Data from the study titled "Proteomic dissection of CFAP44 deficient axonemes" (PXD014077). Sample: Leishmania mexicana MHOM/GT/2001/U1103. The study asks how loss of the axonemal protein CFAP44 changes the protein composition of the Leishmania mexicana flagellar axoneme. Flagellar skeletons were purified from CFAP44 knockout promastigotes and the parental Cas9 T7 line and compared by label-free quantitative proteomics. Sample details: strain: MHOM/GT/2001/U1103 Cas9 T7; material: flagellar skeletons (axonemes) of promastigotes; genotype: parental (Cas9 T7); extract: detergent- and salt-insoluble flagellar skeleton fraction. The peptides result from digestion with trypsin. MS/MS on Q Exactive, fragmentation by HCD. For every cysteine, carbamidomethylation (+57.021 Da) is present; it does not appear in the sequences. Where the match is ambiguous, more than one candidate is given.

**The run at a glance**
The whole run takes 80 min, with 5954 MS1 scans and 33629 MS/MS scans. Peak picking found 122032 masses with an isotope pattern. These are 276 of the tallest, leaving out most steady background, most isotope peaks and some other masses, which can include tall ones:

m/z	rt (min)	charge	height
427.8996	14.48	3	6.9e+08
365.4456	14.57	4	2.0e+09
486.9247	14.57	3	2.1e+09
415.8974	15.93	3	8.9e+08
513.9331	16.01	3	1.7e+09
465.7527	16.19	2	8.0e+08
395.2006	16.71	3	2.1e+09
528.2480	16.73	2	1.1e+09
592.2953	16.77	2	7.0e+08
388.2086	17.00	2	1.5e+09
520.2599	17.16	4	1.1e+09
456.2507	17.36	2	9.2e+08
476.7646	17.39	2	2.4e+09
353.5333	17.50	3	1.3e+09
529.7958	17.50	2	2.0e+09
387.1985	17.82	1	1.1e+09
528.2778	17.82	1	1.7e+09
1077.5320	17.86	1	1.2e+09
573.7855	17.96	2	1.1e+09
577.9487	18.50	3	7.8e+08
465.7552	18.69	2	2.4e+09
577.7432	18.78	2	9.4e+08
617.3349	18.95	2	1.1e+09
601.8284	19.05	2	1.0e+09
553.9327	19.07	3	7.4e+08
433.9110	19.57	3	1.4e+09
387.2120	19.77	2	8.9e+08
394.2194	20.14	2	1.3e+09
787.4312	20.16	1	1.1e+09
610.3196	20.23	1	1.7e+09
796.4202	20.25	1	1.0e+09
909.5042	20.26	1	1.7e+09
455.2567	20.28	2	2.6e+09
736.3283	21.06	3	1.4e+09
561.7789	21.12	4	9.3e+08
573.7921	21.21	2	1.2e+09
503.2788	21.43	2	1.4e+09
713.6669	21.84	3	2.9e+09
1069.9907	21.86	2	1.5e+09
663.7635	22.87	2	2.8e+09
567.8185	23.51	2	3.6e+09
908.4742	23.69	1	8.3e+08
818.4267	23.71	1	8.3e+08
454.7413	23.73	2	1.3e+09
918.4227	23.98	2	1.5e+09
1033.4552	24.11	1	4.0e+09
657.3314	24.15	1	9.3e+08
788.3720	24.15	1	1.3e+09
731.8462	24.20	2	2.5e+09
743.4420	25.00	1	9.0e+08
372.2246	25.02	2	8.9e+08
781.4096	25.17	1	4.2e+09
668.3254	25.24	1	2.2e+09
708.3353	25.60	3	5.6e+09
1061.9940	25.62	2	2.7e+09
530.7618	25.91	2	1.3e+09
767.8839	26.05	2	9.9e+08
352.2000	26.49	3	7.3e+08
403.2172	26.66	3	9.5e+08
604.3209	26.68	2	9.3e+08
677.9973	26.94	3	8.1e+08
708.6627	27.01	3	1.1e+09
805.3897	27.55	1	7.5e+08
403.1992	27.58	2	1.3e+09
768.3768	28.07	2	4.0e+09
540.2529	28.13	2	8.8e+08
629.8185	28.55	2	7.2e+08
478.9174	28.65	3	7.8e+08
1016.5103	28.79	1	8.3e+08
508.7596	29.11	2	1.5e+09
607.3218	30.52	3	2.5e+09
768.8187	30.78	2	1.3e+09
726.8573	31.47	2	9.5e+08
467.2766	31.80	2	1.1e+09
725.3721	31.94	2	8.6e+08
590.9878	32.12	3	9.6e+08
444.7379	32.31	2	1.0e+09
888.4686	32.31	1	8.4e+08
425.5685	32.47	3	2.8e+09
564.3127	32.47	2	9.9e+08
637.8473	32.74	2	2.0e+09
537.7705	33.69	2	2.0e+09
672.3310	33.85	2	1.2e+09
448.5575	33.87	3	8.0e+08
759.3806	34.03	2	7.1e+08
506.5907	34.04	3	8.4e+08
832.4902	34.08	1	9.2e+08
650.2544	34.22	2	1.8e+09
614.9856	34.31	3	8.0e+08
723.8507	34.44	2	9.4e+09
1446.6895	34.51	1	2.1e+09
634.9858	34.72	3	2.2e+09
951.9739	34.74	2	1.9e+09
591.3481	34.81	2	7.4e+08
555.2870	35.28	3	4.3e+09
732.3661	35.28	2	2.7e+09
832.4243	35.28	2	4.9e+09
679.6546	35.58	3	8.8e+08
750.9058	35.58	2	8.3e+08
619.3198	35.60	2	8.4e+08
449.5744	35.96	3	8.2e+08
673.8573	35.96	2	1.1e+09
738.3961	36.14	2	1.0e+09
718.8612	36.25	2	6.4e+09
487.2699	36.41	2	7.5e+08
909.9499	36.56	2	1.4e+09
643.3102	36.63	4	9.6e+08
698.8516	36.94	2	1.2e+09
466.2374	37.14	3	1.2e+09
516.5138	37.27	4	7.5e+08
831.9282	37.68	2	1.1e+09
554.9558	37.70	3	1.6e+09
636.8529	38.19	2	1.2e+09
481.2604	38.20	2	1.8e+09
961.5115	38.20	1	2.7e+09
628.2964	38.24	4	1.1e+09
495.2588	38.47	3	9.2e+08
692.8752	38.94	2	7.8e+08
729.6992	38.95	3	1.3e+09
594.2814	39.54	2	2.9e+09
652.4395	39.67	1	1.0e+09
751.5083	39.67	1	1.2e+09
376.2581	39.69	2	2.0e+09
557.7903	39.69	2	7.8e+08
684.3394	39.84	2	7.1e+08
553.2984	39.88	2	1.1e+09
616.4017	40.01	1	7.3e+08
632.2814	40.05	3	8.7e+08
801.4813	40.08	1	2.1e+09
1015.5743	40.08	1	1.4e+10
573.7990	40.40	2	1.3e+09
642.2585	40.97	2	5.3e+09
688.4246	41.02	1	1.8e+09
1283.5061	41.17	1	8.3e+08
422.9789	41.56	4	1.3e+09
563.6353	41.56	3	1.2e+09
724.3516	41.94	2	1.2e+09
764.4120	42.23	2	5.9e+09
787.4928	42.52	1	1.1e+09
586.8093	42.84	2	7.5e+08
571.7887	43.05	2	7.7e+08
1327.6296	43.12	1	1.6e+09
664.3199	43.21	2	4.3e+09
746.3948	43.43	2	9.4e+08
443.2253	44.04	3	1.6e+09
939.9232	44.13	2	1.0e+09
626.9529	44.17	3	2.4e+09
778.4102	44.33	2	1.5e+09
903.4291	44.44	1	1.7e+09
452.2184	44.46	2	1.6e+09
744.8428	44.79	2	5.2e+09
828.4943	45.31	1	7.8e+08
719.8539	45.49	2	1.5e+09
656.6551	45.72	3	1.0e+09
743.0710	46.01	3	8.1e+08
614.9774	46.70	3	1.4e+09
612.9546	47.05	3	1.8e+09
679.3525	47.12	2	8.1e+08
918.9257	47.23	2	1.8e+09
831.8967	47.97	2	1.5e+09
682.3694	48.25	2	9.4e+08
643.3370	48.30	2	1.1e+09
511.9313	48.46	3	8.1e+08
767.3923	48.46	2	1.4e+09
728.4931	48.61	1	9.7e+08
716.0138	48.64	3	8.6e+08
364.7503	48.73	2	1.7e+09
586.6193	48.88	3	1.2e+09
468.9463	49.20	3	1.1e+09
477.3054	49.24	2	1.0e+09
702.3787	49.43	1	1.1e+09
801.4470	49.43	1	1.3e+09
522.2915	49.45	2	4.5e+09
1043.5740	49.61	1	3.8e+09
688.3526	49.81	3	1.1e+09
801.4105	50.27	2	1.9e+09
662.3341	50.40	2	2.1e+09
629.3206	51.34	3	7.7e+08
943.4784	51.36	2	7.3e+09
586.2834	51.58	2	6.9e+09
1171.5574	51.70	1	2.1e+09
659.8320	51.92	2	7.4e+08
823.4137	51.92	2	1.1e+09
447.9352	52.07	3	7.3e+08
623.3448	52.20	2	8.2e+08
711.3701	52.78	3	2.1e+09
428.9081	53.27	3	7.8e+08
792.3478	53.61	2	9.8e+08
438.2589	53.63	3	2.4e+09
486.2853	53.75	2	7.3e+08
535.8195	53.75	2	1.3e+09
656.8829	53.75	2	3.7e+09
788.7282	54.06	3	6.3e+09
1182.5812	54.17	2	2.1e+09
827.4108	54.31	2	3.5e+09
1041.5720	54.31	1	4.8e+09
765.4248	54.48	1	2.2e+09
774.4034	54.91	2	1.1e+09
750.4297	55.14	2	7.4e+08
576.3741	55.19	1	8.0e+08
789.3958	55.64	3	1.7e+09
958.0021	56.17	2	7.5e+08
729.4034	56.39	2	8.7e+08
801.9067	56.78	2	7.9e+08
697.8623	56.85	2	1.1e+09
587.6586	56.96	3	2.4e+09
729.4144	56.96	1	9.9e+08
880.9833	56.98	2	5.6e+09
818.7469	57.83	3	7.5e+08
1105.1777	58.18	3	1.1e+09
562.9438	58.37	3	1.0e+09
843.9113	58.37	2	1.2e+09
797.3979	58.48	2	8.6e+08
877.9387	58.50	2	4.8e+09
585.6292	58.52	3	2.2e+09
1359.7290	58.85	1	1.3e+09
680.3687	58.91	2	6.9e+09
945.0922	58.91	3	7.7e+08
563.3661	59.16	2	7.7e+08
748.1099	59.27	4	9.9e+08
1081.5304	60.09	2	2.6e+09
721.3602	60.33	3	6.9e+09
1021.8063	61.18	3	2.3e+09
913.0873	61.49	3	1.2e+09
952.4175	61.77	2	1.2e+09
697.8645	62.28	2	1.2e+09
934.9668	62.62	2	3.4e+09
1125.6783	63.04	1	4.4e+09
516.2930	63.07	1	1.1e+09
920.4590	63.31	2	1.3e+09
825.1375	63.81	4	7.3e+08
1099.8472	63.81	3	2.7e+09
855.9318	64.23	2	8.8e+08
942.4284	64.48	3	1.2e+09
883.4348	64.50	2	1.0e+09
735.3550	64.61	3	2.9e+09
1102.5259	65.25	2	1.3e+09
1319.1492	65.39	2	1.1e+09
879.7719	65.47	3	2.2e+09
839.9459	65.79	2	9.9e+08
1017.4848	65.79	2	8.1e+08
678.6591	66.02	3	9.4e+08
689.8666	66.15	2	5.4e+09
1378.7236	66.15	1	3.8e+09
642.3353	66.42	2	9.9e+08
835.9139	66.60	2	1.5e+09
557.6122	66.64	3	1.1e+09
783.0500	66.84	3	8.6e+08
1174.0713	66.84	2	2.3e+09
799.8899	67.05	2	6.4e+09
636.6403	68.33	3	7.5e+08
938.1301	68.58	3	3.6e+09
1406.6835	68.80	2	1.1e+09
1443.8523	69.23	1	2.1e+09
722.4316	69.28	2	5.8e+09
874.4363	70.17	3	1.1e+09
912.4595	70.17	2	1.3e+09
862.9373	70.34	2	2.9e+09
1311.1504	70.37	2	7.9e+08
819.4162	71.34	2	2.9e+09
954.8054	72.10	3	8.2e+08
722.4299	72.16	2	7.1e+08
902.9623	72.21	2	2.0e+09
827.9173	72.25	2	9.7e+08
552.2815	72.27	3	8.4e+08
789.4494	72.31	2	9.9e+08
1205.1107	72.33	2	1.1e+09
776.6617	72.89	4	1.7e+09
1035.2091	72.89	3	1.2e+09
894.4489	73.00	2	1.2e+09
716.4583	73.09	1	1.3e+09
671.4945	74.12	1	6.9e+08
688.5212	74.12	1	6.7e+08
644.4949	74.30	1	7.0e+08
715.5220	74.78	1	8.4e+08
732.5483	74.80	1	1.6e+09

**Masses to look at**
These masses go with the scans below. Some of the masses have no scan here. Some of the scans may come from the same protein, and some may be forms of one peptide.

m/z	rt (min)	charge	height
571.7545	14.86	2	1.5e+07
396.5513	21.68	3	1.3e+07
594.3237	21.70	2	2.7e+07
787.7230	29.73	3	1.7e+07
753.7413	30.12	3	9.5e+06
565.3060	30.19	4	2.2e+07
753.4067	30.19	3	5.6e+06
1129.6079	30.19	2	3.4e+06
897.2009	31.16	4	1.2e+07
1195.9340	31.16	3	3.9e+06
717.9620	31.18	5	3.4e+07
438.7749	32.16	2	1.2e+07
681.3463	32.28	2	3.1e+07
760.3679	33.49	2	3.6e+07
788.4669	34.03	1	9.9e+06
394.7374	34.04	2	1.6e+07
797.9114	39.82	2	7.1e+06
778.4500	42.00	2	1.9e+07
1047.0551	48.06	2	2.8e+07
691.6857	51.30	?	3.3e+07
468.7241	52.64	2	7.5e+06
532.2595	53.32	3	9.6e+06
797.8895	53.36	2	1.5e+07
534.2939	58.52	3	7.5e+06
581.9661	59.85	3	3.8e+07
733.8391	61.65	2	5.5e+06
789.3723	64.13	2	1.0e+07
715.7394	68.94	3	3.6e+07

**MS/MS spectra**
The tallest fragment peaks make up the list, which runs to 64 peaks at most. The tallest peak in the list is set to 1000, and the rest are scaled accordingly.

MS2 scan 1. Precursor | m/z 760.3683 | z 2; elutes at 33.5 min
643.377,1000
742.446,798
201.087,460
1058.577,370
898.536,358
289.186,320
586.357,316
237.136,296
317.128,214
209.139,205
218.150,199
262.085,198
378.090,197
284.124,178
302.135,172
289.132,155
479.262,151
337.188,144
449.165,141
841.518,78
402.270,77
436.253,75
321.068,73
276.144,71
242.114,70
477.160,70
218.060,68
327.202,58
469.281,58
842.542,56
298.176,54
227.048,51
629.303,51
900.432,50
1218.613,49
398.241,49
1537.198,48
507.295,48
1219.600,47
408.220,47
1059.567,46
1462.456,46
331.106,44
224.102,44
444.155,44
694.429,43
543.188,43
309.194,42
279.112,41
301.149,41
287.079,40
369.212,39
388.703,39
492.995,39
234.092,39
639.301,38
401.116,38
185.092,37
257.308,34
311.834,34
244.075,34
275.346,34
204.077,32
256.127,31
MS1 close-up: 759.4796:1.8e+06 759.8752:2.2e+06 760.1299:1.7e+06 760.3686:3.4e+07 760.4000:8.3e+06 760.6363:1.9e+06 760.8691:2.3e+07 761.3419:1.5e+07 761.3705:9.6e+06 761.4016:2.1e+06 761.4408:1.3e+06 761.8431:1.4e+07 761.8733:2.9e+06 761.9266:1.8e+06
Best candidate: AETCCGVVGPSIAAK
Est. probability: 0.99
Fragment annotation: 185.09 = int PS, 201.09 = b2, 218.06 = int CG, 218.15 = y2, 224.10 = int GPS-H2O, 234.09 = int TC-CO, 242.11 = int GPS, 244.08 = int TC-H2O, 262.09 = int TC, 284.12 = b3-H2O, 289.19 = y3, 298.18 = int PSI, 302.14 = b3, 317.13 = int CGV, 321.07 = int CC, 369.21 = int PSIA, 378.09 = int CCG, 402.27 = y4, 444.16 = b4-H2O, 477.16 = int CCGV, 586.36 = y6, 643.38 = y7, 742.45 = y8, 841.52 = y9, 898.54 = y10, 1058.58 = y11

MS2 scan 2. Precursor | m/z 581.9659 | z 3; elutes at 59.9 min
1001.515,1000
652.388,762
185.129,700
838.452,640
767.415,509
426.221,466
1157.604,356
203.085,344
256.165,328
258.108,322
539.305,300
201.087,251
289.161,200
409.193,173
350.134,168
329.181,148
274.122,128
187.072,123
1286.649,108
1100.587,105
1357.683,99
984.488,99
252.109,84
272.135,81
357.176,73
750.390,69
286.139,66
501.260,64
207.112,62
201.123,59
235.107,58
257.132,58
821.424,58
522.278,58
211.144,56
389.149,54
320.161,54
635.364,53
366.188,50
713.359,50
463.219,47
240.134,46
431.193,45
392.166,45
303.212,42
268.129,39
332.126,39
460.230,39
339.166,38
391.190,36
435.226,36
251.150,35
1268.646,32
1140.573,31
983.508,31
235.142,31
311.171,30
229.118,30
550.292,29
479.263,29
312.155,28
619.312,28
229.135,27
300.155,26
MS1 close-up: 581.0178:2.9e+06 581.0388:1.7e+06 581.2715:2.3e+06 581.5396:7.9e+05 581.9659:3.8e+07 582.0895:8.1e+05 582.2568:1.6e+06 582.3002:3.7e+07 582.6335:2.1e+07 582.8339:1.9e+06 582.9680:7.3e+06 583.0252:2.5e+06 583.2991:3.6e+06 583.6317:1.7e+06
Best candidate: ALAMAEGVYADLIHNR
Est. probability: 0.99
Fragment annotation: 185.13 = b2, 187.07 = int EG, 201.09 = int AE, 201.12 = int DL-CO, 203.09 = int AM, 207.11 = int YA-CO, 229.12 = int DL, 235.11 = int YA, 251.15 = int IH, 252.11 = int HN, 256.17 = b3, 258.11 = int AEG, 268.13 = int EGV-H2O, 272.14 = y2-NH3, 274.12 = int AMA, 286.14 = int EGV, 289.16 = y2, 300.16 = int ADL, 320.16 = int GVY, 332.13 = int MAE, 350.13 = int YAD, 357.18 = int AEGV, 389.15 = int MAEG, 409.19 = y3-NH3, 426.22 = y3, 463.22 = int YADL, 479.26 = int DLIH, 501.26 = y8^2, 522.28 = y4-NH3, 539.31 = y4, 635.36 = y5-NH3, 652.39 = y5, 750.39 = y6-NH3, 767.42 = y6, 821.42 = y7-NH3, 838.45 = y7, 983.51 = y8-H2O, 984.49 = y8-NH3, 1001.52 = y8, 1100.59 = y9, 1140.57 = y10-NH3, 1157.60 = y10, 1268.65 = y11-H2O, 1286.65 = y11, 1357.68 = y12

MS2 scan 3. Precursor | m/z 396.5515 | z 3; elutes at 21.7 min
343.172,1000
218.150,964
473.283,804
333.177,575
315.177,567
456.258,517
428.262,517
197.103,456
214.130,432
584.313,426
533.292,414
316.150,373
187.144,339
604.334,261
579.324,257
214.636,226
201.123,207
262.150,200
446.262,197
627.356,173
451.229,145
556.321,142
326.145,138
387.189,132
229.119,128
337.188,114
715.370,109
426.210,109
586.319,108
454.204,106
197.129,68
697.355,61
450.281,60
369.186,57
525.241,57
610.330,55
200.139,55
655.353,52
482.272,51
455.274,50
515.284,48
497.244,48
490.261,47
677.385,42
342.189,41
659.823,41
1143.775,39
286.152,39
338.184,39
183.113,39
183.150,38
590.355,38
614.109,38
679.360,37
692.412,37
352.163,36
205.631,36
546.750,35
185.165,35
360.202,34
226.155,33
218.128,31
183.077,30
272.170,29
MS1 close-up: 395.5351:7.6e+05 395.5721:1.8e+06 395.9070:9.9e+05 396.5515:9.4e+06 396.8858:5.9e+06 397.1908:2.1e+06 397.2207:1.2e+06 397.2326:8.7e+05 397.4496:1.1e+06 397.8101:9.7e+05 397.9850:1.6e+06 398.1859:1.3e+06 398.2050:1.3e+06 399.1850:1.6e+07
Best candidate: GRELQASIDAK
Est. probability: 0.99
Fragment annotation: 197.10 = b2-NH3, 200.14 = y2-H2O, 201.12 = y2-NH3, 214.13 = b2, 218.15 = y2, 229.12 = int ID, 286.15 = int RE, 315.18 = a3, 316.15 = y3-NH3, 326.15 = b3-NH3, 333.18 = y3, 343.17 = b3, 387.19 = int ASID, 428.26 = a4, 446.26 = y4, 456.26 = b4, 515.28 = y5-H2O, 533.29 = y5, 556.32 = a5, 584.31 = b5, 586.32 = y6-H2O, 604.33 = y6, 627.36 = a6, 655.35 = b6, 715.37 = y7-NH3

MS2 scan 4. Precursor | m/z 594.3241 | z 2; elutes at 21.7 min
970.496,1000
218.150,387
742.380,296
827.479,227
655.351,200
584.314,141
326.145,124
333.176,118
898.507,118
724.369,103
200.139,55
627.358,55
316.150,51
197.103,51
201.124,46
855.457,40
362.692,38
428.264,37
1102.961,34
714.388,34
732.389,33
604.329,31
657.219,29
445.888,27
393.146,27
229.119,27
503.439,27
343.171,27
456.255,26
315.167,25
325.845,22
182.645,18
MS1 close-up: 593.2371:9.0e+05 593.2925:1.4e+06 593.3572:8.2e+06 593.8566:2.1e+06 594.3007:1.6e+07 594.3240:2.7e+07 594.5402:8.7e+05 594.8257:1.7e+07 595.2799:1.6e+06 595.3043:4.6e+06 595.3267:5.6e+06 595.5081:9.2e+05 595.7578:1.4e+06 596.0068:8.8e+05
Same neutral mass as scan 3, at another charge and at about the same time. The peaks in common include that scan's b3, b4, b5, b6, y2, y3 and y6.
Best candidate: GRELQASIDAK
Est. probability: 0.99
Fragment annotation: 197.10 = b2-NH3, 200.14 = y2-H2O, 201.12 = y2-NH3, 218.15 = y2, 229.12 = int ID, 315.17 = y3-H2O, 316.15 = y3-NH3, 326.15 = b3-NH3, 333.18 = y3, 343.17 = b3, 362.69 = b7-H2O^2, 428.26 = a4, 456.26 = b4, 584.31 = b5, 604.33 = y6, 627.36 = a6, 655.35 = b6, 714.39 = a7, 724.37 = b7-H2O, 732.39 = y7, 742.38 = b7, 855.46 = b8, 970.50 = b9

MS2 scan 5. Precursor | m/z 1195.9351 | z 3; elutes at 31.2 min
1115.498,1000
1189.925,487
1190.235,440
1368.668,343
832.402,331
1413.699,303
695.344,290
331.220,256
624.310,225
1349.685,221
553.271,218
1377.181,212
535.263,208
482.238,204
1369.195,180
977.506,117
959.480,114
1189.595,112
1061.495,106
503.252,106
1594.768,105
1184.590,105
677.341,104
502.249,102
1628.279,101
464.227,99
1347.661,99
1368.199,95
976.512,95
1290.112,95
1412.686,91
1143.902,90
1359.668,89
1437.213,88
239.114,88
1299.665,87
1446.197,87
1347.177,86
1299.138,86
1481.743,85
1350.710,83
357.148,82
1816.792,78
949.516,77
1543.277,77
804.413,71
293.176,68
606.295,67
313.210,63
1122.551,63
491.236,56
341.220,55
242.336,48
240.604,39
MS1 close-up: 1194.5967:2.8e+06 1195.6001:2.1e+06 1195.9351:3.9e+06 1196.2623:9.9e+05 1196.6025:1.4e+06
Best candidate: AATHTAAAHPAATTASSARPATAPVWEAAASGNADRR selected as M+1
Est. probability: 0.60
Also possible: none of these, probability 0.40
Fragment annotation: 239.11 = int TH, 313.21 = y2-H2O, 331.22 = y2, 464.23 = b5-H2O, 482.24 = b5, 535.26 = b6-H2O, 553.27 = b6, 606.30 = b7-H2O, 624.31 = b7, 677.34 = b8-H2O, 695.34 = b8, 804.41 = a9, 832.40 = b9, 1189.60 = p-H2O^3, 1189.93 = p-NH3^3, 1299.14 = b27^2, 1368.67 = y28-NH3^2, 1377.18 = y28^2, 1437.21 = y29-NH3^2, 1543.28 = y32-H2O^2

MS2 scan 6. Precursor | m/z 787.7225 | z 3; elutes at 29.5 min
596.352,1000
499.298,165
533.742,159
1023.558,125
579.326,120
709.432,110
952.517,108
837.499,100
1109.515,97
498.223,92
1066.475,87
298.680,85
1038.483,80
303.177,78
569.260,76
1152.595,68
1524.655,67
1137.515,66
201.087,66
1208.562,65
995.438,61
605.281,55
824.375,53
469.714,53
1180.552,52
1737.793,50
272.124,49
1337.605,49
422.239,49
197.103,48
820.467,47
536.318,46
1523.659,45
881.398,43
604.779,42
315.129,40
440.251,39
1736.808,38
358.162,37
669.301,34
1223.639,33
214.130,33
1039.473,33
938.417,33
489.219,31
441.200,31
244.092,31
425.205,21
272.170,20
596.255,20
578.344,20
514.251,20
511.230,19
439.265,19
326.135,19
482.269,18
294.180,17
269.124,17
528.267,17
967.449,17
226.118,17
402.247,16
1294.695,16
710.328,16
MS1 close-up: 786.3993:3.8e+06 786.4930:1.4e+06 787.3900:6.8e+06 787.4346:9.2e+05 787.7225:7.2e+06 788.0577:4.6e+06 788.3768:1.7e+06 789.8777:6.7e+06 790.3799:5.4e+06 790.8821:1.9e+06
Best candidate: GRPGGGGGGGDGGGAAAEADQLPPVQR
Est. probability: 0.90
Fragment annotation: 197.10 = b2-NH3, 201.09 = int AE, 214.13 = b2, 244.09 = int DQ, 269.12 = int PGGG, 272.12 = int AAE, 294.18 = int PPV, 298.68 = y5^2, 303.18 = y2, 315.13 = int ADQ, 402.25 = y3, 422.24 = int PPVQ, 482.27 = y4-NH3, 499.30 = y4, 579.33 = y5-NH3, 596.26 = b17-H2O^2, 596.35 = y5, 605.28 = b17^2, 709.43 = y6, 710.33 = b10, 820.47 = y7-NH3, 837.50 = y7, 952.52 = y8, 1023.56 = y9, 1152.60 = y10, 1223.64 = y11, 1294.70 = y12, 1524.66 = b20

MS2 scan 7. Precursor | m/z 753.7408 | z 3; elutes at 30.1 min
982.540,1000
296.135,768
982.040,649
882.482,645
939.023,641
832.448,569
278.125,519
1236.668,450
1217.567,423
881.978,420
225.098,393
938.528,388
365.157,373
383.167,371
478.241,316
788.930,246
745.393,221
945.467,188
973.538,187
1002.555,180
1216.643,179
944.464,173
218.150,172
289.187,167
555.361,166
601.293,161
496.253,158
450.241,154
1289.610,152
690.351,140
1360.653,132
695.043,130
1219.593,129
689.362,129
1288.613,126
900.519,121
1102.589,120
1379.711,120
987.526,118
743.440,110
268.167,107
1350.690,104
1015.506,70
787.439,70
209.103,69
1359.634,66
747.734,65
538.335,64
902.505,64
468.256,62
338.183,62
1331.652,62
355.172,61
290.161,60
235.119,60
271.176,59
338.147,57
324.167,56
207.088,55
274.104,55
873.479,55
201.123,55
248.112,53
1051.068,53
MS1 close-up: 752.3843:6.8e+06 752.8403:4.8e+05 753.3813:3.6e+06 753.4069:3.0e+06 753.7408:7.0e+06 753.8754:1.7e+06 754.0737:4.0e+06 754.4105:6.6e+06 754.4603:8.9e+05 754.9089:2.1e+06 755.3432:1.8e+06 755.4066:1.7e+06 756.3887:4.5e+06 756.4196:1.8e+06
Best candidate: SAHSLVSPSRPHTSASTPGLLR selected as M+1
Est. probability: 0.90
Fragment annotation: 201.12 = int SL, 207.09 = int HS-H2O, 209.10 = int AH, 225.10 = int HS, 235.12 = int PH, 268.17 = int PGL, 271.18 = y2-NH3, 278.13 = b3-H2O, 296.14 = b3, 338.18 = int HSL, 355.17 = a4, 365.16 = b4-H2O, 383.17 = b4, 468.26 = a5, 478.24 = b5-H2O, 496.25 = b5, 538.34 = y5-NH3, 555.36 = y5, 743.44 = y7, 747.73 = p-NH3^3, 788.93 = y15^2, 832.45 = y16^2, 881.98 = y17^2, 882.48 = y17^2+i, 938.53 = y18^2, 939.02 = y18^2+i, 982.04 = y19^2, 982.54 = y19^2+i, 1002.56 = y10, 1236.67 = y12

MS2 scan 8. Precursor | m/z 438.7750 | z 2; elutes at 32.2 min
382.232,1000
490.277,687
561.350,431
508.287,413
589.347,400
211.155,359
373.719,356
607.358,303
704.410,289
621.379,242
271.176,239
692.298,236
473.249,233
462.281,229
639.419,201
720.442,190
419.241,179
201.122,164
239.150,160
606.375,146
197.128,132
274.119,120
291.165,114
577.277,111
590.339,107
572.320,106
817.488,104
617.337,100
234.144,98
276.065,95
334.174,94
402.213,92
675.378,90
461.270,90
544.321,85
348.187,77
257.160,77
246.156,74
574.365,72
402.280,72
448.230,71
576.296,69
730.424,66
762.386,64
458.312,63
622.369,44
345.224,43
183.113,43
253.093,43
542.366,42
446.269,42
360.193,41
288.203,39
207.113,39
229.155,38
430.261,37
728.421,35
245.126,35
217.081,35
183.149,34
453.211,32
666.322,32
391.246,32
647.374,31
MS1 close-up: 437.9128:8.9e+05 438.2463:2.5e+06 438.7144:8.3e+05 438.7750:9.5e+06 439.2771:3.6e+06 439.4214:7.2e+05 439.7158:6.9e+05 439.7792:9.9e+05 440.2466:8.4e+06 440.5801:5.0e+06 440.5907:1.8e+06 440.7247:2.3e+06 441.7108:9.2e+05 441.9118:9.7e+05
Best candidate: RVYAVRL
Est. probability: 0.90
Also possible: RVYAVRI, probability 0.05
I/L variants: identical fragment masses.
Fragment annotation under the best match: 239.15 = b2-NH3, 271.18 = y2-NH3, 288.20 = y2, 334.17 = int VYA, 391.25 = a3, 402.21 = b3-NH3, 419.24 = b3, 430.26 = p-NH3^2, 458.31 = y4, 462.28 = a4, 473.25 = b4-NH3, 490.28 = b4, 561.35 = a5, 572.32 = b5-NH3, 589.35 = b5, 621.38 = y5, 720.44 = y6, 728.42 = b6-NH3

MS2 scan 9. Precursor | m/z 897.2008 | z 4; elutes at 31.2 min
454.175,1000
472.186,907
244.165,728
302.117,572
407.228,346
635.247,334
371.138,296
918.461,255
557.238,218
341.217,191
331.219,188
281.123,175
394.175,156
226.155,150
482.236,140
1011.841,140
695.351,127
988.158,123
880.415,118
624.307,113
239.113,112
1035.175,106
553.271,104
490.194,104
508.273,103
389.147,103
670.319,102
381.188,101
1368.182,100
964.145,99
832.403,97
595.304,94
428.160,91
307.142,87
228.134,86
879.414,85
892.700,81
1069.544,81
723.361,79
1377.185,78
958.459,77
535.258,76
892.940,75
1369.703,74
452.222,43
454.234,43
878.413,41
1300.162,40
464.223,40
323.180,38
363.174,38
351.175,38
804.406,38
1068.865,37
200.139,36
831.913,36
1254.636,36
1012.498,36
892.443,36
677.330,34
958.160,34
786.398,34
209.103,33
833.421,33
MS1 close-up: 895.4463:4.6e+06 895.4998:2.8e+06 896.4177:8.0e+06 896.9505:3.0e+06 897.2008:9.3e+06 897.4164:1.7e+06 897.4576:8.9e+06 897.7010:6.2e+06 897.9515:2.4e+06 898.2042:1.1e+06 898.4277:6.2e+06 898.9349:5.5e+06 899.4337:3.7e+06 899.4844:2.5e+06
Best candidate: AATHTAAAHPAATTASSARPATAPVWEAAASGNADRR selected as M+1
Est. probability: 0.60
Also possible: none of these, probability 0.40
Fragment annotation: 331.22 = y2, 351.18 = int AAAH, 363.17 = b4-H2O, 381.19 = b4, 464.22 = b5-H2O, 482.24 = b5, 535.26 = b6-H2O, 553.27 = b6, 624.31 = b7, 677.33 = b8-H2O, 695.35 = b8, 804.41 = a9, 832.40 = b9, 892.44 = p-H2O^4, 892.70 = p-H2O^4+i, 918.46 = y28^3, 964.15 = y29^3, 1035.18 = y32^3, 1068.87 = y33^3, 1368.18 = y28-H2O^2, 1377.19 = y28^2

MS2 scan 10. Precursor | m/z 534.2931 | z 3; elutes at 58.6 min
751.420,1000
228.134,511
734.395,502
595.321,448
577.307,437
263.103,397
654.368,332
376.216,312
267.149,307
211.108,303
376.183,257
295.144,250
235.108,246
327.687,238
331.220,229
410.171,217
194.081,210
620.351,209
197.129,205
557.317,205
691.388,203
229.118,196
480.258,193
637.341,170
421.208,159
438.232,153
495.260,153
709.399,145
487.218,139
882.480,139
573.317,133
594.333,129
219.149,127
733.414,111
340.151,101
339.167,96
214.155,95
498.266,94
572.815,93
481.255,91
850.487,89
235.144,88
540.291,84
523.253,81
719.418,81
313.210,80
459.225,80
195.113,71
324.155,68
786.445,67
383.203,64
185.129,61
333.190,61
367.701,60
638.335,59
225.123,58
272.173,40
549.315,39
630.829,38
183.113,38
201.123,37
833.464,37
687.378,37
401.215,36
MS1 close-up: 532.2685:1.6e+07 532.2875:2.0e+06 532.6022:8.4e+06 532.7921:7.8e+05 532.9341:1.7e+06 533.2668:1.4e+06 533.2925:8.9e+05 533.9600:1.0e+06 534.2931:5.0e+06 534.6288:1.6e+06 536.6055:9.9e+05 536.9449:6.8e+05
Best candidate: VQLDFFVPPPERR selected as M+1
Est. probability: 0.99
Fragment annotation: 195.11 = int PP, 197.13 = int VP, 201.12 = int LD-CO, 211.11 = b2-NH3, 228.13 = b2, 229.12 = int LD, 235.11 = int DF-CO, 263.10 = int DF, 267.15 = int FF-CO, 295.14 = int FF, 313.21 = y2-H2O, 324.16 = int PPE, 327.69 = y5^2, 331.22 = y2, 367.70 = y6-NH3^2, 376.22 = y6^2, 383.20 = int PER, 410.17 = int DFF, 421.21 = int PPPE, 438.23 = b4-H2O, 480.26 = int PPER, 523.25 = int LDFF, 540.29 = y4-NH3, 557.32 = y4, 572.82 = y9^2, 573.32 = y9^2+i, 577.31 = int PPPER, 637.34 = y5-NH3, 654.37 = y5, 733.41 = y6-H2O, 734.40 = y6-NH3, 751.42 = y6, 833.46 = y7-NH3, 850.49 = y7

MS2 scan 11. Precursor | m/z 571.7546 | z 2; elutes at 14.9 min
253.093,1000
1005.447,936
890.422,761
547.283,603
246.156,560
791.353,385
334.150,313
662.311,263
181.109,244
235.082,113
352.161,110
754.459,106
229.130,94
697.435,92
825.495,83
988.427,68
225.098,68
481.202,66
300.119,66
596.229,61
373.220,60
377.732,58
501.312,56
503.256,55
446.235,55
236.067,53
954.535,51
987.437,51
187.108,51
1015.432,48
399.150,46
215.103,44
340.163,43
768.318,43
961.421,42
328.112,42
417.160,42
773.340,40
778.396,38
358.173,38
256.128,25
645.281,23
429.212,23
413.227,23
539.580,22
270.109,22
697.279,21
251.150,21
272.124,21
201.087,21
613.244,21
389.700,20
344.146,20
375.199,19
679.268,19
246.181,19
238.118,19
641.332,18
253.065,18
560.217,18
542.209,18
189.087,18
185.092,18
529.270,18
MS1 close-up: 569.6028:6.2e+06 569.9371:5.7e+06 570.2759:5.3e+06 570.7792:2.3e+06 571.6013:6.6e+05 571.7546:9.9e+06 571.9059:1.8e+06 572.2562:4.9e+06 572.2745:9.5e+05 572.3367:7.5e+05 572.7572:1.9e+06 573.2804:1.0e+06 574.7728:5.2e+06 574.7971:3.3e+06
Best candidate: HDVEDTAEAR
Est. probability: 0.90
Fragment annotation: 187.11 = int DV-CO, 201.09 = int AE, 215.10 = int DV, 225.10 = a2, 229.13 = y2-NH3, 235.08 = b2-H2O, 246.16 = y2, 253.09 = b2, 272.12 = int AEA, 334.15 = b3-H2O, 344.15 = int DVE, 352.16 = b3, 358.17 = y3-NH3, 375.20 = y3, 417.16 = int EDTA, 429.21 = y4-NH3, 446.24 = y4, 481.20 = b4, 529.27 = y5-H2O, 547.28 = y5, 596.23 = b5, 645.28 = y6-NH3, 662.31 = y6, 679.27 = b6-H2O, 697.28 = b6, 768.32 = b7, 773.34 = y7-H2O, 791.35 = y7, 890.42 = y8, 987.44 = y9-H2O, 988.43 = y9-NH3, 1005.45 = y9

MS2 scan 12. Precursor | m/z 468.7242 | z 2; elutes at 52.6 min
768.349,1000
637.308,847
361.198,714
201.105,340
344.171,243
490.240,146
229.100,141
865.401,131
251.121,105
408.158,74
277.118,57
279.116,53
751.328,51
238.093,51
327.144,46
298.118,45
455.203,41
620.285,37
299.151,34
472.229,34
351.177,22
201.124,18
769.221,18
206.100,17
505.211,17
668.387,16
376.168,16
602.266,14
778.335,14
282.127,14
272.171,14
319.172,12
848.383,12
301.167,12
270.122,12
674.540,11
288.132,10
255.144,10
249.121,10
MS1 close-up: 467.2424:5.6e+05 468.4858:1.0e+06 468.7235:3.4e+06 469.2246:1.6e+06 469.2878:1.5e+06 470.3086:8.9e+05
Best candidate: APMFEWR
Est. probability: 0.99
Fragment annotation: 201.11 = int PM-CO, 229.10 = int PM, 249.12 = int FE-CO, 251.12 = int MF-CO, 277.12 = int FE, 279.12 = int MF, 282.13 = b3-H2O, 344.17 = y2-NH3, 361.20 = y2, 376.17 = y5-NH3^2, 408.16 = int MFE, 472.23 = y3-H2O, 490.24 = y3, 505.21 = int PMFE, 620.29 = y4-NH3, 637.31 = y4, 751.33 = y5-NH3, 768.35 = y5, 848.38 = y6-NH3, 865.40 = y6

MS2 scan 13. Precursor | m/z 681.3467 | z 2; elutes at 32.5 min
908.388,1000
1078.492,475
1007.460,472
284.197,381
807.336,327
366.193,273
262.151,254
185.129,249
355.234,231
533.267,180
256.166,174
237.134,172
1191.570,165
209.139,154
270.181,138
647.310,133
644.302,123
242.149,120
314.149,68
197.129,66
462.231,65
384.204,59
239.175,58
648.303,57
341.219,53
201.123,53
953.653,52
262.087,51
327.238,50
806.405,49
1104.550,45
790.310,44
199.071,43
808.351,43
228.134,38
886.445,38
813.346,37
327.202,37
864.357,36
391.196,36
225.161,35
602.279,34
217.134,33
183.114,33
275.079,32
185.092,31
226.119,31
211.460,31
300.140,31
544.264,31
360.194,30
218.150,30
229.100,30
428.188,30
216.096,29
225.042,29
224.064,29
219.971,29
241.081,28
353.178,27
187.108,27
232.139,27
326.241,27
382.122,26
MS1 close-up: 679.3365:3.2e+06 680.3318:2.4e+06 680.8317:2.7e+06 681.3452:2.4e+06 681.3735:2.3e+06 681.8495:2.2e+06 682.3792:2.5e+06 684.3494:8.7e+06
Best candidate: VALAVTCNAAESR
Est. probability: 0.99
Fragment annotation: 183.11 = int VT-H2O, 185.13 = int AL, 201.12 = int VT, 256.17 = int ALA, 262.09 = int TC, 262.15 = y2, 275.08 = int CN, 284.20 = b3, 327.24 = a4, 355.23 = b4, 391.20 = y3, 462.23 = y4, 533.27 = y5, 647.31 = y6, 790.31 = y7-NH3, 807.34 = y7, 908.39 = y8, 1007.46 = y9, 1078.49 = y10, 1191.57 = y11

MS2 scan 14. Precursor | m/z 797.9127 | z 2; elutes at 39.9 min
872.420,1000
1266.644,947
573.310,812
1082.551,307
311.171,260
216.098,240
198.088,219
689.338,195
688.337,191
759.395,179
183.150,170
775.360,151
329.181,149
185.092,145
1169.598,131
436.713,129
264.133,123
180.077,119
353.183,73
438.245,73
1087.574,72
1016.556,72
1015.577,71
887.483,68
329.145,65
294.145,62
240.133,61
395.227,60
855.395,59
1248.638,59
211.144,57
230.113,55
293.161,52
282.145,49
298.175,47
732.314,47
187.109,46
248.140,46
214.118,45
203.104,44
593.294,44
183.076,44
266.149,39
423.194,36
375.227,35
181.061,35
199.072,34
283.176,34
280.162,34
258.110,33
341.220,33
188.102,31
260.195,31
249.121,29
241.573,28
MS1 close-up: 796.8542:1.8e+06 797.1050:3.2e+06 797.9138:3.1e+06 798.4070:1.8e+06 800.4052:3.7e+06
Best candidate: QSIPSPLPSN[Deamidated]GNVQR
Est. probability: 0.98
Fragment annotation: 183.15 = int IP-CO, 185.09 = int PS, 188.10 = a2, 198.09 = b2-H2O, 199.07 = b2-NH3, 211.14 = int IP, 214.12 = int NV, 216.10 = b2, 264.13 = int PSP-H2O, 282.15 = int PSP, 298.18 = int SIP, 311.17 = b3-H2O, 329.18 = b3, 395.23 = int IPSP, 436.71 = y8^2, 573.31 = y5, 593.29 = b6-NH3, 688.34 = y6, 775.36 = y7, 855.40 = y8-NH3, 872.42 = y8, 1082.55 = y10, 1169.60 = y11, 1248.64 = y12-H2O, 1266.64 = y12

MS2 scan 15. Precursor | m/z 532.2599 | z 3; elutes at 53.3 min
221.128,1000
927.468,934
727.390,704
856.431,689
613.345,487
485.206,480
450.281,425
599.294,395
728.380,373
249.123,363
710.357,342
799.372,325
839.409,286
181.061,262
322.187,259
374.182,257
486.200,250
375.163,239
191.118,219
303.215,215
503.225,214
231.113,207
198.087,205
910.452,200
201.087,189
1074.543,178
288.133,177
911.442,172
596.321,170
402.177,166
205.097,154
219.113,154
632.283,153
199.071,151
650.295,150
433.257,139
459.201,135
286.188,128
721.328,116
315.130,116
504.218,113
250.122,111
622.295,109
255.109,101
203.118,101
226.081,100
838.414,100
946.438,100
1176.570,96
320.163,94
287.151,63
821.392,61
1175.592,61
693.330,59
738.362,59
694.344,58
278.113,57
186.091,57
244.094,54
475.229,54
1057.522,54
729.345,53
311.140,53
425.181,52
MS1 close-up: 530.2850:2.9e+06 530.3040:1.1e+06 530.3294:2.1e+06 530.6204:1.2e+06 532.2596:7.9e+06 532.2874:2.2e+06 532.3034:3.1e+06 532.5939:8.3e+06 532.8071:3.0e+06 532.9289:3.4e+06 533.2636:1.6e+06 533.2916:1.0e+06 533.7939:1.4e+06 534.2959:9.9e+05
Best candidate: QSGFTFAENYFRK
Est. probability: 0.99
Fragment annotation: 191.12 = int FA-CO, 198.09 = b2-H2O, 199.07 = b2-NH3, 201.09 = int AE, 205.10 = int GF, 219.11 = int FA, 221.13 = int FT-CO, 226.08 = int EN-H2O, 231.11 = int FT-H2O, 244.09 = int EN, 249.12 = int FT, 255.11 = b3-H2O, 278.11 = int NY, 286.19 = y2-NH3, 303.22 = y2, 311.14 = int YF, 315.13 = int AEN, 320.16 = int TFA, 402.18 = b4-H2O, 425.18 = int NYF, 433.26 = y3-NH3, 450.28 = y3, 503.23 = b5-H2O, 596.32 = y4-NH3, 613.35 = y4, 650.30 = b6-H2O, 710.36 = y5-NH3, 721.33 = b7-H2O, 727.39 = y5, 838.41 = y6-H2O, 839.41 = y6-NH3, 856.43 = y6, 910.45 = y7-NH3, 927.47 = y7, 1057.52 = y8-NH3, 1074.54 = y8, 1175.59 = y9

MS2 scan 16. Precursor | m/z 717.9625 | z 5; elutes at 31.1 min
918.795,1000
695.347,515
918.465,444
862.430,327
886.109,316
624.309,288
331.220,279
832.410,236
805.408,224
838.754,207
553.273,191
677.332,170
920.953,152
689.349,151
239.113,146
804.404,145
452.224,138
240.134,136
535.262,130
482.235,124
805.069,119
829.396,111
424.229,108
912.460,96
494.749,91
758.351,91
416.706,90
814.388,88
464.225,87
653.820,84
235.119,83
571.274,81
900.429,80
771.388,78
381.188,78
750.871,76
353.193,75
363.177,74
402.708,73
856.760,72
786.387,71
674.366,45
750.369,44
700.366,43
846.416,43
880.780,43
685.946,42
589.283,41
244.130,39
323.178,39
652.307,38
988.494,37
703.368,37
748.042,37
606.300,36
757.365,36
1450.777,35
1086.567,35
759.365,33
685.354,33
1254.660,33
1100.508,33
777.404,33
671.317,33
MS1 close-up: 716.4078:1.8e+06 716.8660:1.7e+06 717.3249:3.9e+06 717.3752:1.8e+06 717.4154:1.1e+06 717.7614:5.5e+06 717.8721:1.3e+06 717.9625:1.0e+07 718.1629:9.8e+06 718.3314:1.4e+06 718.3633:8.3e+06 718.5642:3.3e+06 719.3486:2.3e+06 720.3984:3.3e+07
Best candidate: AATHTAAAHPAATTASSARPATAPVWEAAASGNADRR selected as M+1
Est. probability: 0.90
Fragment annotation: 235.12 = int HP, 239.11 = int TH, 240.13 = int PAA, 244.13 = b3, 331.22 = y2, 353.19 = a4, 363.18 = b4-H2O, 381.19 = b4, 416.71 = b9^2, 464.23 = b5-H2O, 482.24 = b5, 494.75 = y10^2, 535.26 = b6-H2O, 553.27 = b6, 606.30 = b7-H2O, 624.31 = b7, 652.31 = y12^2, 671.32 = y6-NH3, 677.33 = b8-H2O, 689.35 = y35^5, 695.35 = b8, 750.37 = y14^2, 750.87 = y14^2+i, 757.37 = y7-H2O, 758.35 = y7-NH3, 771.39 = y23^3, 786.39 = b18-H2O^2, 805.07 = y24^3, 805.41 = y24^3+i, 814.39 = b9-H2O, 829.40 = y8-NH3, 832.41 = b9, 838.75 = y25^3, 846.42 = y8, 862.43 = y26^3, 886.11 = y27^3, 900.43 = y9-NH3, 918.47 = y28^3, 918.80 = y28^3+i, 988.49 = y10, 1100.51 = y11-NH3

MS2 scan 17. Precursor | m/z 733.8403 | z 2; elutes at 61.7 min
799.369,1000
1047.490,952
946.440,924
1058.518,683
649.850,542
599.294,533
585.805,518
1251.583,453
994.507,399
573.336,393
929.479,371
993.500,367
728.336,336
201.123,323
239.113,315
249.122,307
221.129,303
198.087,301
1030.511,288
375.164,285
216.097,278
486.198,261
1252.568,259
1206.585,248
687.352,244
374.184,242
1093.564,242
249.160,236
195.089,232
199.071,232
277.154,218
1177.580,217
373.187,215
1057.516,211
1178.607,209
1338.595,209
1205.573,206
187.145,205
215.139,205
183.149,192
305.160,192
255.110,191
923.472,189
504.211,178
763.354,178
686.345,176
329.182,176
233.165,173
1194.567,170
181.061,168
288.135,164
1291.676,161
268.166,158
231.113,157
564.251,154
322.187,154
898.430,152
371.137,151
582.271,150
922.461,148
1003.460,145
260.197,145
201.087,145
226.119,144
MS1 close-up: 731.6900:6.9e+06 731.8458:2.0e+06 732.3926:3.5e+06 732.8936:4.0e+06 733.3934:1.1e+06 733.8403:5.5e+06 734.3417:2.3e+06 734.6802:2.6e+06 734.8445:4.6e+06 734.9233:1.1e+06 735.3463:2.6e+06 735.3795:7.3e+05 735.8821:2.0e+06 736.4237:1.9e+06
Relative to scan 15, the neutral mass is about 128.09 Da lighter. Moved by the same mass: that scan's y3 to 322.19 (y2 here), y5 to 599.29 (y4 here), y6 to 728.34 (y5 here), y7 to 799.37 (y6 here), y8 to 946.44 (y7 here).
Best candidate: QSGFTFAENYFR
Est. probability: 0.99
Fragment annotation: 198.09 = b2-H2O, 199.07 = b2-NH3, 216.10 = b2, 255.11 = b3-H2O, 305.16 = y2-NH3, 322.19 = y2, 504.21 = b5-NH3, 582.27 = y4-NH3, 599.29 = y4, 728.34 = y5, 799.37 = y6, 946.44 = y7, 1047.49 = y8, 1194.57 = y9, 1251.58 = y10, 1338.60 = y11

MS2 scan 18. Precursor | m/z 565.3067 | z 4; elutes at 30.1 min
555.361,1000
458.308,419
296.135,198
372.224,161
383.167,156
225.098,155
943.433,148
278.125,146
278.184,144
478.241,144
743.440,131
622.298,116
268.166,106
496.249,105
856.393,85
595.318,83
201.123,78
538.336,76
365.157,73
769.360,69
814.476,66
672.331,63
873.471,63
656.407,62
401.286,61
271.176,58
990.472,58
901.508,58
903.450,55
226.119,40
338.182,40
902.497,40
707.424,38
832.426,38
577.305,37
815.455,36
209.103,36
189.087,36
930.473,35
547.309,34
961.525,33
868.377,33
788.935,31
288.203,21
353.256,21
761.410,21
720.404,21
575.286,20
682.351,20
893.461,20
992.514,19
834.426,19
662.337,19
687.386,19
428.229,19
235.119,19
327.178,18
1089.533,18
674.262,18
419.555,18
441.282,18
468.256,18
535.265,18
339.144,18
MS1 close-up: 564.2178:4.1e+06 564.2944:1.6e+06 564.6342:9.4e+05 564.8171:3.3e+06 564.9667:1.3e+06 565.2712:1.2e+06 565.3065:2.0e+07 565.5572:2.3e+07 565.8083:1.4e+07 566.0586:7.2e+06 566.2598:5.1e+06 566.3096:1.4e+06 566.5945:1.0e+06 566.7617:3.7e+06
Best candidate: SAHSLVSPSRPHTSASTPGLLR
Est. probability: 0.99
Fragment annotation: 189.09 = int TS, 201.12 = int SL, 209.10 = int AH, 225.10 = int HS, 235.12 = int PH, 268.17 = int PGL, 271.18 = y2-NH3, 278.13 = b3-H2O, 278.18 = y5^2, 288.20 = y2, 296.14 = b3, 338.18 = int HSL, 365.16 = b4-H2O, 372.22 = y7^2, 383.17 = b4, 401.29 = y3, 419.56 = b12^3, 441.28 = y4-NH3, 458.31 = y4, 468.26 = a5, 478.24 = b5-H2O, 496.25 = b5, 538.34 = y5-NH3, 555.36 = y5, 577.31 = b6-H2O, 595.32 = b6, 656.41 = y6, 682.35 = b7, 743.44 = y7, 788.94 = y15^2, 814.48 = y8, 873.47 = y17-NH3^2, 901.51 = y9

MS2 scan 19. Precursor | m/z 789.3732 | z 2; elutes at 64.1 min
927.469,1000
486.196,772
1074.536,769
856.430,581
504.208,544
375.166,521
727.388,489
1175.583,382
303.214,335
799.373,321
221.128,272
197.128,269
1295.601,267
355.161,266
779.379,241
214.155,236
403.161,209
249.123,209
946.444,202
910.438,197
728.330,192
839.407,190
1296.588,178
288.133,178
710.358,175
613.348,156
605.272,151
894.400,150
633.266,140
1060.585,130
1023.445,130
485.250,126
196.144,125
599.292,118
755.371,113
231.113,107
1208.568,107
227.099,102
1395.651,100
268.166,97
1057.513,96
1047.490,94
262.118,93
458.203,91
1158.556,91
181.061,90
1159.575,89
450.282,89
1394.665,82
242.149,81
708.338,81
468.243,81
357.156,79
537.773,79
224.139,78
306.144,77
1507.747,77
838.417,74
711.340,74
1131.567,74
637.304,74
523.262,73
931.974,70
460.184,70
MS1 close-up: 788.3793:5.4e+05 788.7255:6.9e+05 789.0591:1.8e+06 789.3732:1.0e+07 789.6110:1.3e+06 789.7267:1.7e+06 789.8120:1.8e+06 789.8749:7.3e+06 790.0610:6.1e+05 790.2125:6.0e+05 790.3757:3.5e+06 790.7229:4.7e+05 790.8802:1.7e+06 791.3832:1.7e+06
Relative to scan 15, this peptide measures about 17.03 Da lighter. Recurring here: that scan's y2, y3, y4, y5, y6, y7, y8 and y9.
Best candidate: [Gln->pyro-Glu]-QSGFTFAENYFRK
Est. probability: 0.99
Fragment annotation: 181.06 = b2-H2O, 221.13 = int FT-CO, 231.11 = int FT-H2O, 249.12 = int FT, 288.13 = int GFT-H2O, 303.21 = y2, 306.14 = int GFT, 375.17 = a4, 403.16 = b4, 450.28 = y3, 486.20 = b5-H2O, 504.21 = b5, 537.77 = y8^2, 613.35 = y4, 633.27 = b6-H2O, 710.36 = y5-NH3, 727.39 = y5, 838.42 = y6-H2O, 839.41 = y6-NH3, 856.43 = y6, 910.44 = y7-NH3, 927.47 = y7, 1057.51 = y8-NH3, 1074.54 = y8, 1158.56 = y9-NH3, 1175.58 = y9
Probable co-eluting peptide: QLFNPEQLVSGKEDAANNYAR, 3+, precursor 788.73. Ions: 242.15 = b2, 523.26 = y4, 637.30 = y5, 708.34 = y6, 779.38 = y7, 894.40 = y8, 1023.45 = y9, 1208.57 = y11, 1295.60 = y12, 1394.67 = y13, 1507.75 = y14

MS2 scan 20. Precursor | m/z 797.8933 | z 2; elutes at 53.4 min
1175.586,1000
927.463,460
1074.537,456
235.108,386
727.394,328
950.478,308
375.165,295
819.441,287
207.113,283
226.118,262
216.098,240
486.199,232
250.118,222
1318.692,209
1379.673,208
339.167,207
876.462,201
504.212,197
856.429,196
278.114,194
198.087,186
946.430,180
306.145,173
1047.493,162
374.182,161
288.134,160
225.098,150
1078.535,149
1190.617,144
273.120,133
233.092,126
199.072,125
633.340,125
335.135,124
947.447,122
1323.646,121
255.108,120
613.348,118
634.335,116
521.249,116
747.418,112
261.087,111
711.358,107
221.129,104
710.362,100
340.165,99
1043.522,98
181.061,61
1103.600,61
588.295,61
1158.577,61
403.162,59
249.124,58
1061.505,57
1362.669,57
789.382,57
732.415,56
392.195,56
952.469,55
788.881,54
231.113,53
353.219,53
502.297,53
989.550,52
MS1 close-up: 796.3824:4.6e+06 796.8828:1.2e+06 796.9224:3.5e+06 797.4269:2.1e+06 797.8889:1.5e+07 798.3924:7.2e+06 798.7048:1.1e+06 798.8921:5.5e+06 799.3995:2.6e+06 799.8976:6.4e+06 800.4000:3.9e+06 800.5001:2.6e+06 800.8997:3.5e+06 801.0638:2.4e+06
The same neutral mass as scan 15, at another charge and at about the same time. The peaks in common include that scan's y4, y5, y6, y7, y8 and y9.
Best candidate: QSGFTFAENYFRK
Est. probability: 0.90
Fragment annotation: 198.09 = b2-H2O, 199.07 = b2-NH3, 216.10 = b2, 255.11 = b3-H2O, 273.12 = b3, 288.13 = int GFT-H2O, 306.15 = int GFT, 403.16 = b4-NH3, 504.21 = b5-NH3, 588.30 = y9^2, 613.35 = y4, 710.36 = y5-NH3, 727.39 = y5, 788.88 = p-H2O^2, 789.38 = p-H2O^2+i, 856.43 = y6, 927.46 = y7, 1074.54 = y8, 1175.59 = y9, 1379.67 = y11

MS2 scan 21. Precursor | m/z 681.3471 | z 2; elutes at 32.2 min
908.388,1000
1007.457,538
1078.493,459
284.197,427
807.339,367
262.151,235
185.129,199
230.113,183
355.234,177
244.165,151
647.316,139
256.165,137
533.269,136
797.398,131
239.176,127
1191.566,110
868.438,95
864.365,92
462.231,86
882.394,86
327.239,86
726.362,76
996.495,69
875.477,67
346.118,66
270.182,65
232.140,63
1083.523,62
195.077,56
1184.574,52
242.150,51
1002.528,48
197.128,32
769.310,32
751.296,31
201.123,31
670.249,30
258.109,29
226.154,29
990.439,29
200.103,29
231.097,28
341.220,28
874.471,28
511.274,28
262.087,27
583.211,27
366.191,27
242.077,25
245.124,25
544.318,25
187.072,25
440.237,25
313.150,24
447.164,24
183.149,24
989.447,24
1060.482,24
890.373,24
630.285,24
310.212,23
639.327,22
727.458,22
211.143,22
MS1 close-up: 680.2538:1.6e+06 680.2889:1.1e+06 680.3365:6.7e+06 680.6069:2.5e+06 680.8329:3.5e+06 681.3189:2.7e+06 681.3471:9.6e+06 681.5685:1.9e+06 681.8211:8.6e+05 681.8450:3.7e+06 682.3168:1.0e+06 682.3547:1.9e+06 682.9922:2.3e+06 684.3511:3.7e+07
Same precursor as scan 13 and at about the same time. The peaks in common include that scan's y2, y4, y5, y6, y7, y8, y9 and y10.
Best candidate: VALAVTCNAAESR
Est. probability: 0.99
Fragment annotation: 185.13 = int AL, 201.12 = int VT, 245.12 = y2-NH3, 256.17 = int ALA, 262.09 = int TC, 262.15 = y2, 284.20 = b3, 327.24 = a4, 346.12 = int CNA, 355.23 = b4, 447.16 = int TCNA, 462.23 = y4, 533.27 = y5, 630.29 = y6-NH3, 647.32 = y6, 807.34 = y7, 890.37 = y8-H2O, 908.39 = y8, 989.45 = y9-H2O, 990.44 = y9-NH3, 1007.46 = y9, 1060.48 = y10-H2O, 1078.49 = y10

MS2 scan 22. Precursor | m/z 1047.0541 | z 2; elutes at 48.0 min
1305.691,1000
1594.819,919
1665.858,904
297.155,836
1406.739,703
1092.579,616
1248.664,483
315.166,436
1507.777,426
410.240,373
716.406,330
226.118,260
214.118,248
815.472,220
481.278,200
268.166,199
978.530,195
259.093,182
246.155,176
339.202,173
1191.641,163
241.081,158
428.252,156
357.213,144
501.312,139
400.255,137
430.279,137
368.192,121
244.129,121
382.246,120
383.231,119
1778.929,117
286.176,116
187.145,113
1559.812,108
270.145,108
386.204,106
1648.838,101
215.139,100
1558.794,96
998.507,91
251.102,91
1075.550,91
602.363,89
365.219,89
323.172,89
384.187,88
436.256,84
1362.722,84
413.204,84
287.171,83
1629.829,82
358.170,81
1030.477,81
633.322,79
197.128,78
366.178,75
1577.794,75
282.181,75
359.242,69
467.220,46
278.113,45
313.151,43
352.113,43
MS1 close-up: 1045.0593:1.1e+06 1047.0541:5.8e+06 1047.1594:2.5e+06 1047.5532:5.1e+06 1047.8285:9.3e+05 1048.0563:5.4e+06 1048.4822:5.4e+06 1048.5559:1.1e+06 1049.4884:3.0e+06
Best candidate: AAATIASTTGGVNYVNTAAIAR
Est. probability: 0.99
Fragment annotation: 187.15 = int TI-CO, 197.13 = int TI-H2O, 214.12 = b3, 215.14 = int TI, 226.12 = int AAT-H2O, 244.13 = int AAT, 246.16 = y2, 268.17 = int ATI-H2O, 278.11 = int NY, 286.18 = int ATI, 287.17 = a4, 297.16 = b4-H2O, 315.17 = b4, 357.21 = int AATI, 358.17 = int NTAA, 359.24 = y3, 386.20 = int VNTA, 400.26 = a5, 410.24 = b5-H2O, 428.25 = b5, 430.28 = y4, 481.28 = b6-H2O, 501.31 = y5, 602.36 = y6, 716.41 = y7, 815.47 = y8, 978.53 = y9, 1075.55 = y10-NH3, 1092.58 = y10, 1191.64 = y11, 1248.66 = y12, 1305.69 = y13, 1406.74 = y14, 1507.78 = y15, 1577.79 = y16-NH3, 1594.82 = y16, 1648.84 = y17-NH3, 1665.86 = y17, 1778.93 = y18

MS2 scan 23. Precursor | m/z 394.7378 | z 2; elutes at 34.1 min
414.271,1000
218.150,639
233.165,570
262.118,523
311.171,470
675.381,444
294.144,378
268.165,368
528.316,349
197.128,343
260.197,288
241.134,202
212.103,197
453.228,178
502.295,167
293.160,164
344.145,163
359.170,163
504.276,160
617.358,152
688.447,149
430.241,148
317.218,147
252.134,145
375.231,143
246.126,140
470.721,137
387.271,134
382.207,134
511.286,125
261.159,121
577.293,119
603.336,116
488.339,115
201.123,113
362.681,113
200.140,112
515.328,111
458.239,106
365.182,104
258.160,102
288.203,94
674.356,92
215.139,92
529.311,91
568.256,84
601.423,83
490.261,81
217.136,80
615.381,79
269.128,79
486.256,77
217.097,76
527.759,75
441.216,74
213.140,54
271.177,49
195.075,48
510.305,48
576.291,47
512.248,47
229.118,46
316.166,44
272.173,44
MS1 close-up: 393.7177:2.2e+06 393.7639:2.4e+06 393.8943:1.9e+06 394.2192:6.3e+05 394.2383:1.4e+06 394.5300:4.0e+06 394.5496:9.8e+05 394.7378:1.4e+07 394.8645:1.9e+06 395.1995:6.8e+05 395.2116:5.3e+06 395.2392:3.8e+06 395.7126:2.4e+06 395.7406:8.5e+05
Best candidate: IFNPVAK
Est. probability: 0.99
Fragment annotation: 200.14 = y2-H2O, 201.12 = y2-NH3, 218.15 = y2, 233.17 = a2, 261.16 = b2, 268.17 = int PVA, 311.17 = int NPV, 317.22 = y3, 359.17 = int FNP, 382.21 = int NPVA, 414.27 = y4, 458.24 = int FNPV, 511.29 = y5-NH3, 528.32 = y5, 675.38 = y6

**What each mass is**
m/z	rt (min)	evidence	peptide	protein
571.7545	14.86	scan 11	HDVEDTAEAR	Uncharacterized protein (E9AJE1)
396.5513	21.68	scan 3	GRELQASIDAK	Uncharacterized protein (E9AJE1)
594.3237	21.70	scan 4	GRELQASIDAK	Uncharacterized protein (E9AJE1)
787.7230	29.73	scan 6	GRPGGGGGGGDGGGAAAEADQLPPVQR	Uncharacterized protein (E9AJE1)
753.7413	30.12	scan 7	SAHSLVSPSRPHTSASTPGLLR selected as M+1	Uncharacterized protein (E9AJE1)
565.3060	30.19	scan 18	SAHSLVSPSRPHTSASTPGLLR	Uncharacterized protein (E9AJE1)
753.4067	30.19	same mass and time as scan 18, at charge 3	SAHSLVSPSRPHTSASTPGLLR	Uncharacterized protein (E9AJE1)
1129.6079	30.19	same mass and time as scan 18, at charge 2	SAHSLVSPSRPHTSASTPGLLR	Uncharacterized protein (E9AJE1)
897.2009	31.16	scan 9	AATHTAAAHPAATTASSARPATAPVWEAAASGNADRR selected as M+1 (uncertain)	Uncharacterized protein (E9AJE1), if the peptide is right
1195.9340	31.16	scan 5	AATHTAAAHPAATTASSARPATAPVWEAAASGNADRR selected as M+1 (uncertain)	Uncharacterized protein (E9AJE1), if the peptide is right
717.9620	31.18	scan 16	AATHTAAAHPAATTASSARPATAPVWEAAASGNADRR selected as M+1	Uncharacterized protein (E9AJE1)
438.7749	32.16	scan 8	RVYAVRL	Uncharacterized protein (E9AJE1)
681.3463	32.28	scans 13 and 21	VALAVTCNAAESR	Uncharacterized protein (E9AJE1)
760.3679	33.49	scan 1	AETCCGVVGPSIAAK	Uncharacterized protein (E9AJE1)
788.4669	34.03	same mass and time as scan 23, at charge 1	IFNPVAK	Uncharacterized protein (E9AJE1)
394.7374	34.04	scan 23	IFNPVAK	Uncharacterized protein (E9AJE1)
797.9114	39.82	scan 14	QSIPSPLPSN[Deamidated]GNVQR	Uncharacterized protein (E9AJE1)
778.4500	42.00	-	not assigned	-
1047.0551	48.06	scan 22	AAATIASTTGGVNYVNTAAIAR	Uncharacterized protein (E9AJE1)
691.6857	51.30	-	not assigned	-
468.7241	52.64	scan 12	APMFEWR	Uncharacterized protein (E9AJE1)
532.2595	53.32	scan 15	QSGFTFAENYFRK	Uncharacterized protein (E9AJE1)
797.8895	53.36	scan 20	QSGFTFAENYFRK	Uncharacterized protein (E9AJE1)
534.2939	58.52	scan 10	VQLDFFVPPPERR selected as M+1	Uncharacterized protein (E9AJE1)
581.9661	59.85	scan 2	ALAMAEGVYADLIHNR	Uncharacterized protein (E9AJE1)
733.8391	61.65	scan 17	QSGFTFAENYFR	Uncharacterized protein (E9AJE1)
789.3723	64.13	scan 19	[Gln->pyro-Glu]-QSGFTFAENYFRK	Uncharacterized protein (E9AJE1)
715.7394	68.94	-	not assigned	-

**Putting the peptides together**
- Scans 1, 2, 3, 4, 6, 7, 8, 10, 11, 12, 13, 14, 15, 16, 17, 18, 19, 20, 21, 22 and 23: 16 peptides of Uncharacterized protein (LMXM_01_0540, E9AJE1). These scans cover residues 5-17, 29-35, 56-62, 73-109, 114-148, 179-205, 212-235, 287-323, 326-341, 506-515, 546-560 and 662-668 of its 701 residues. Scans 5 and 9 may belong here too.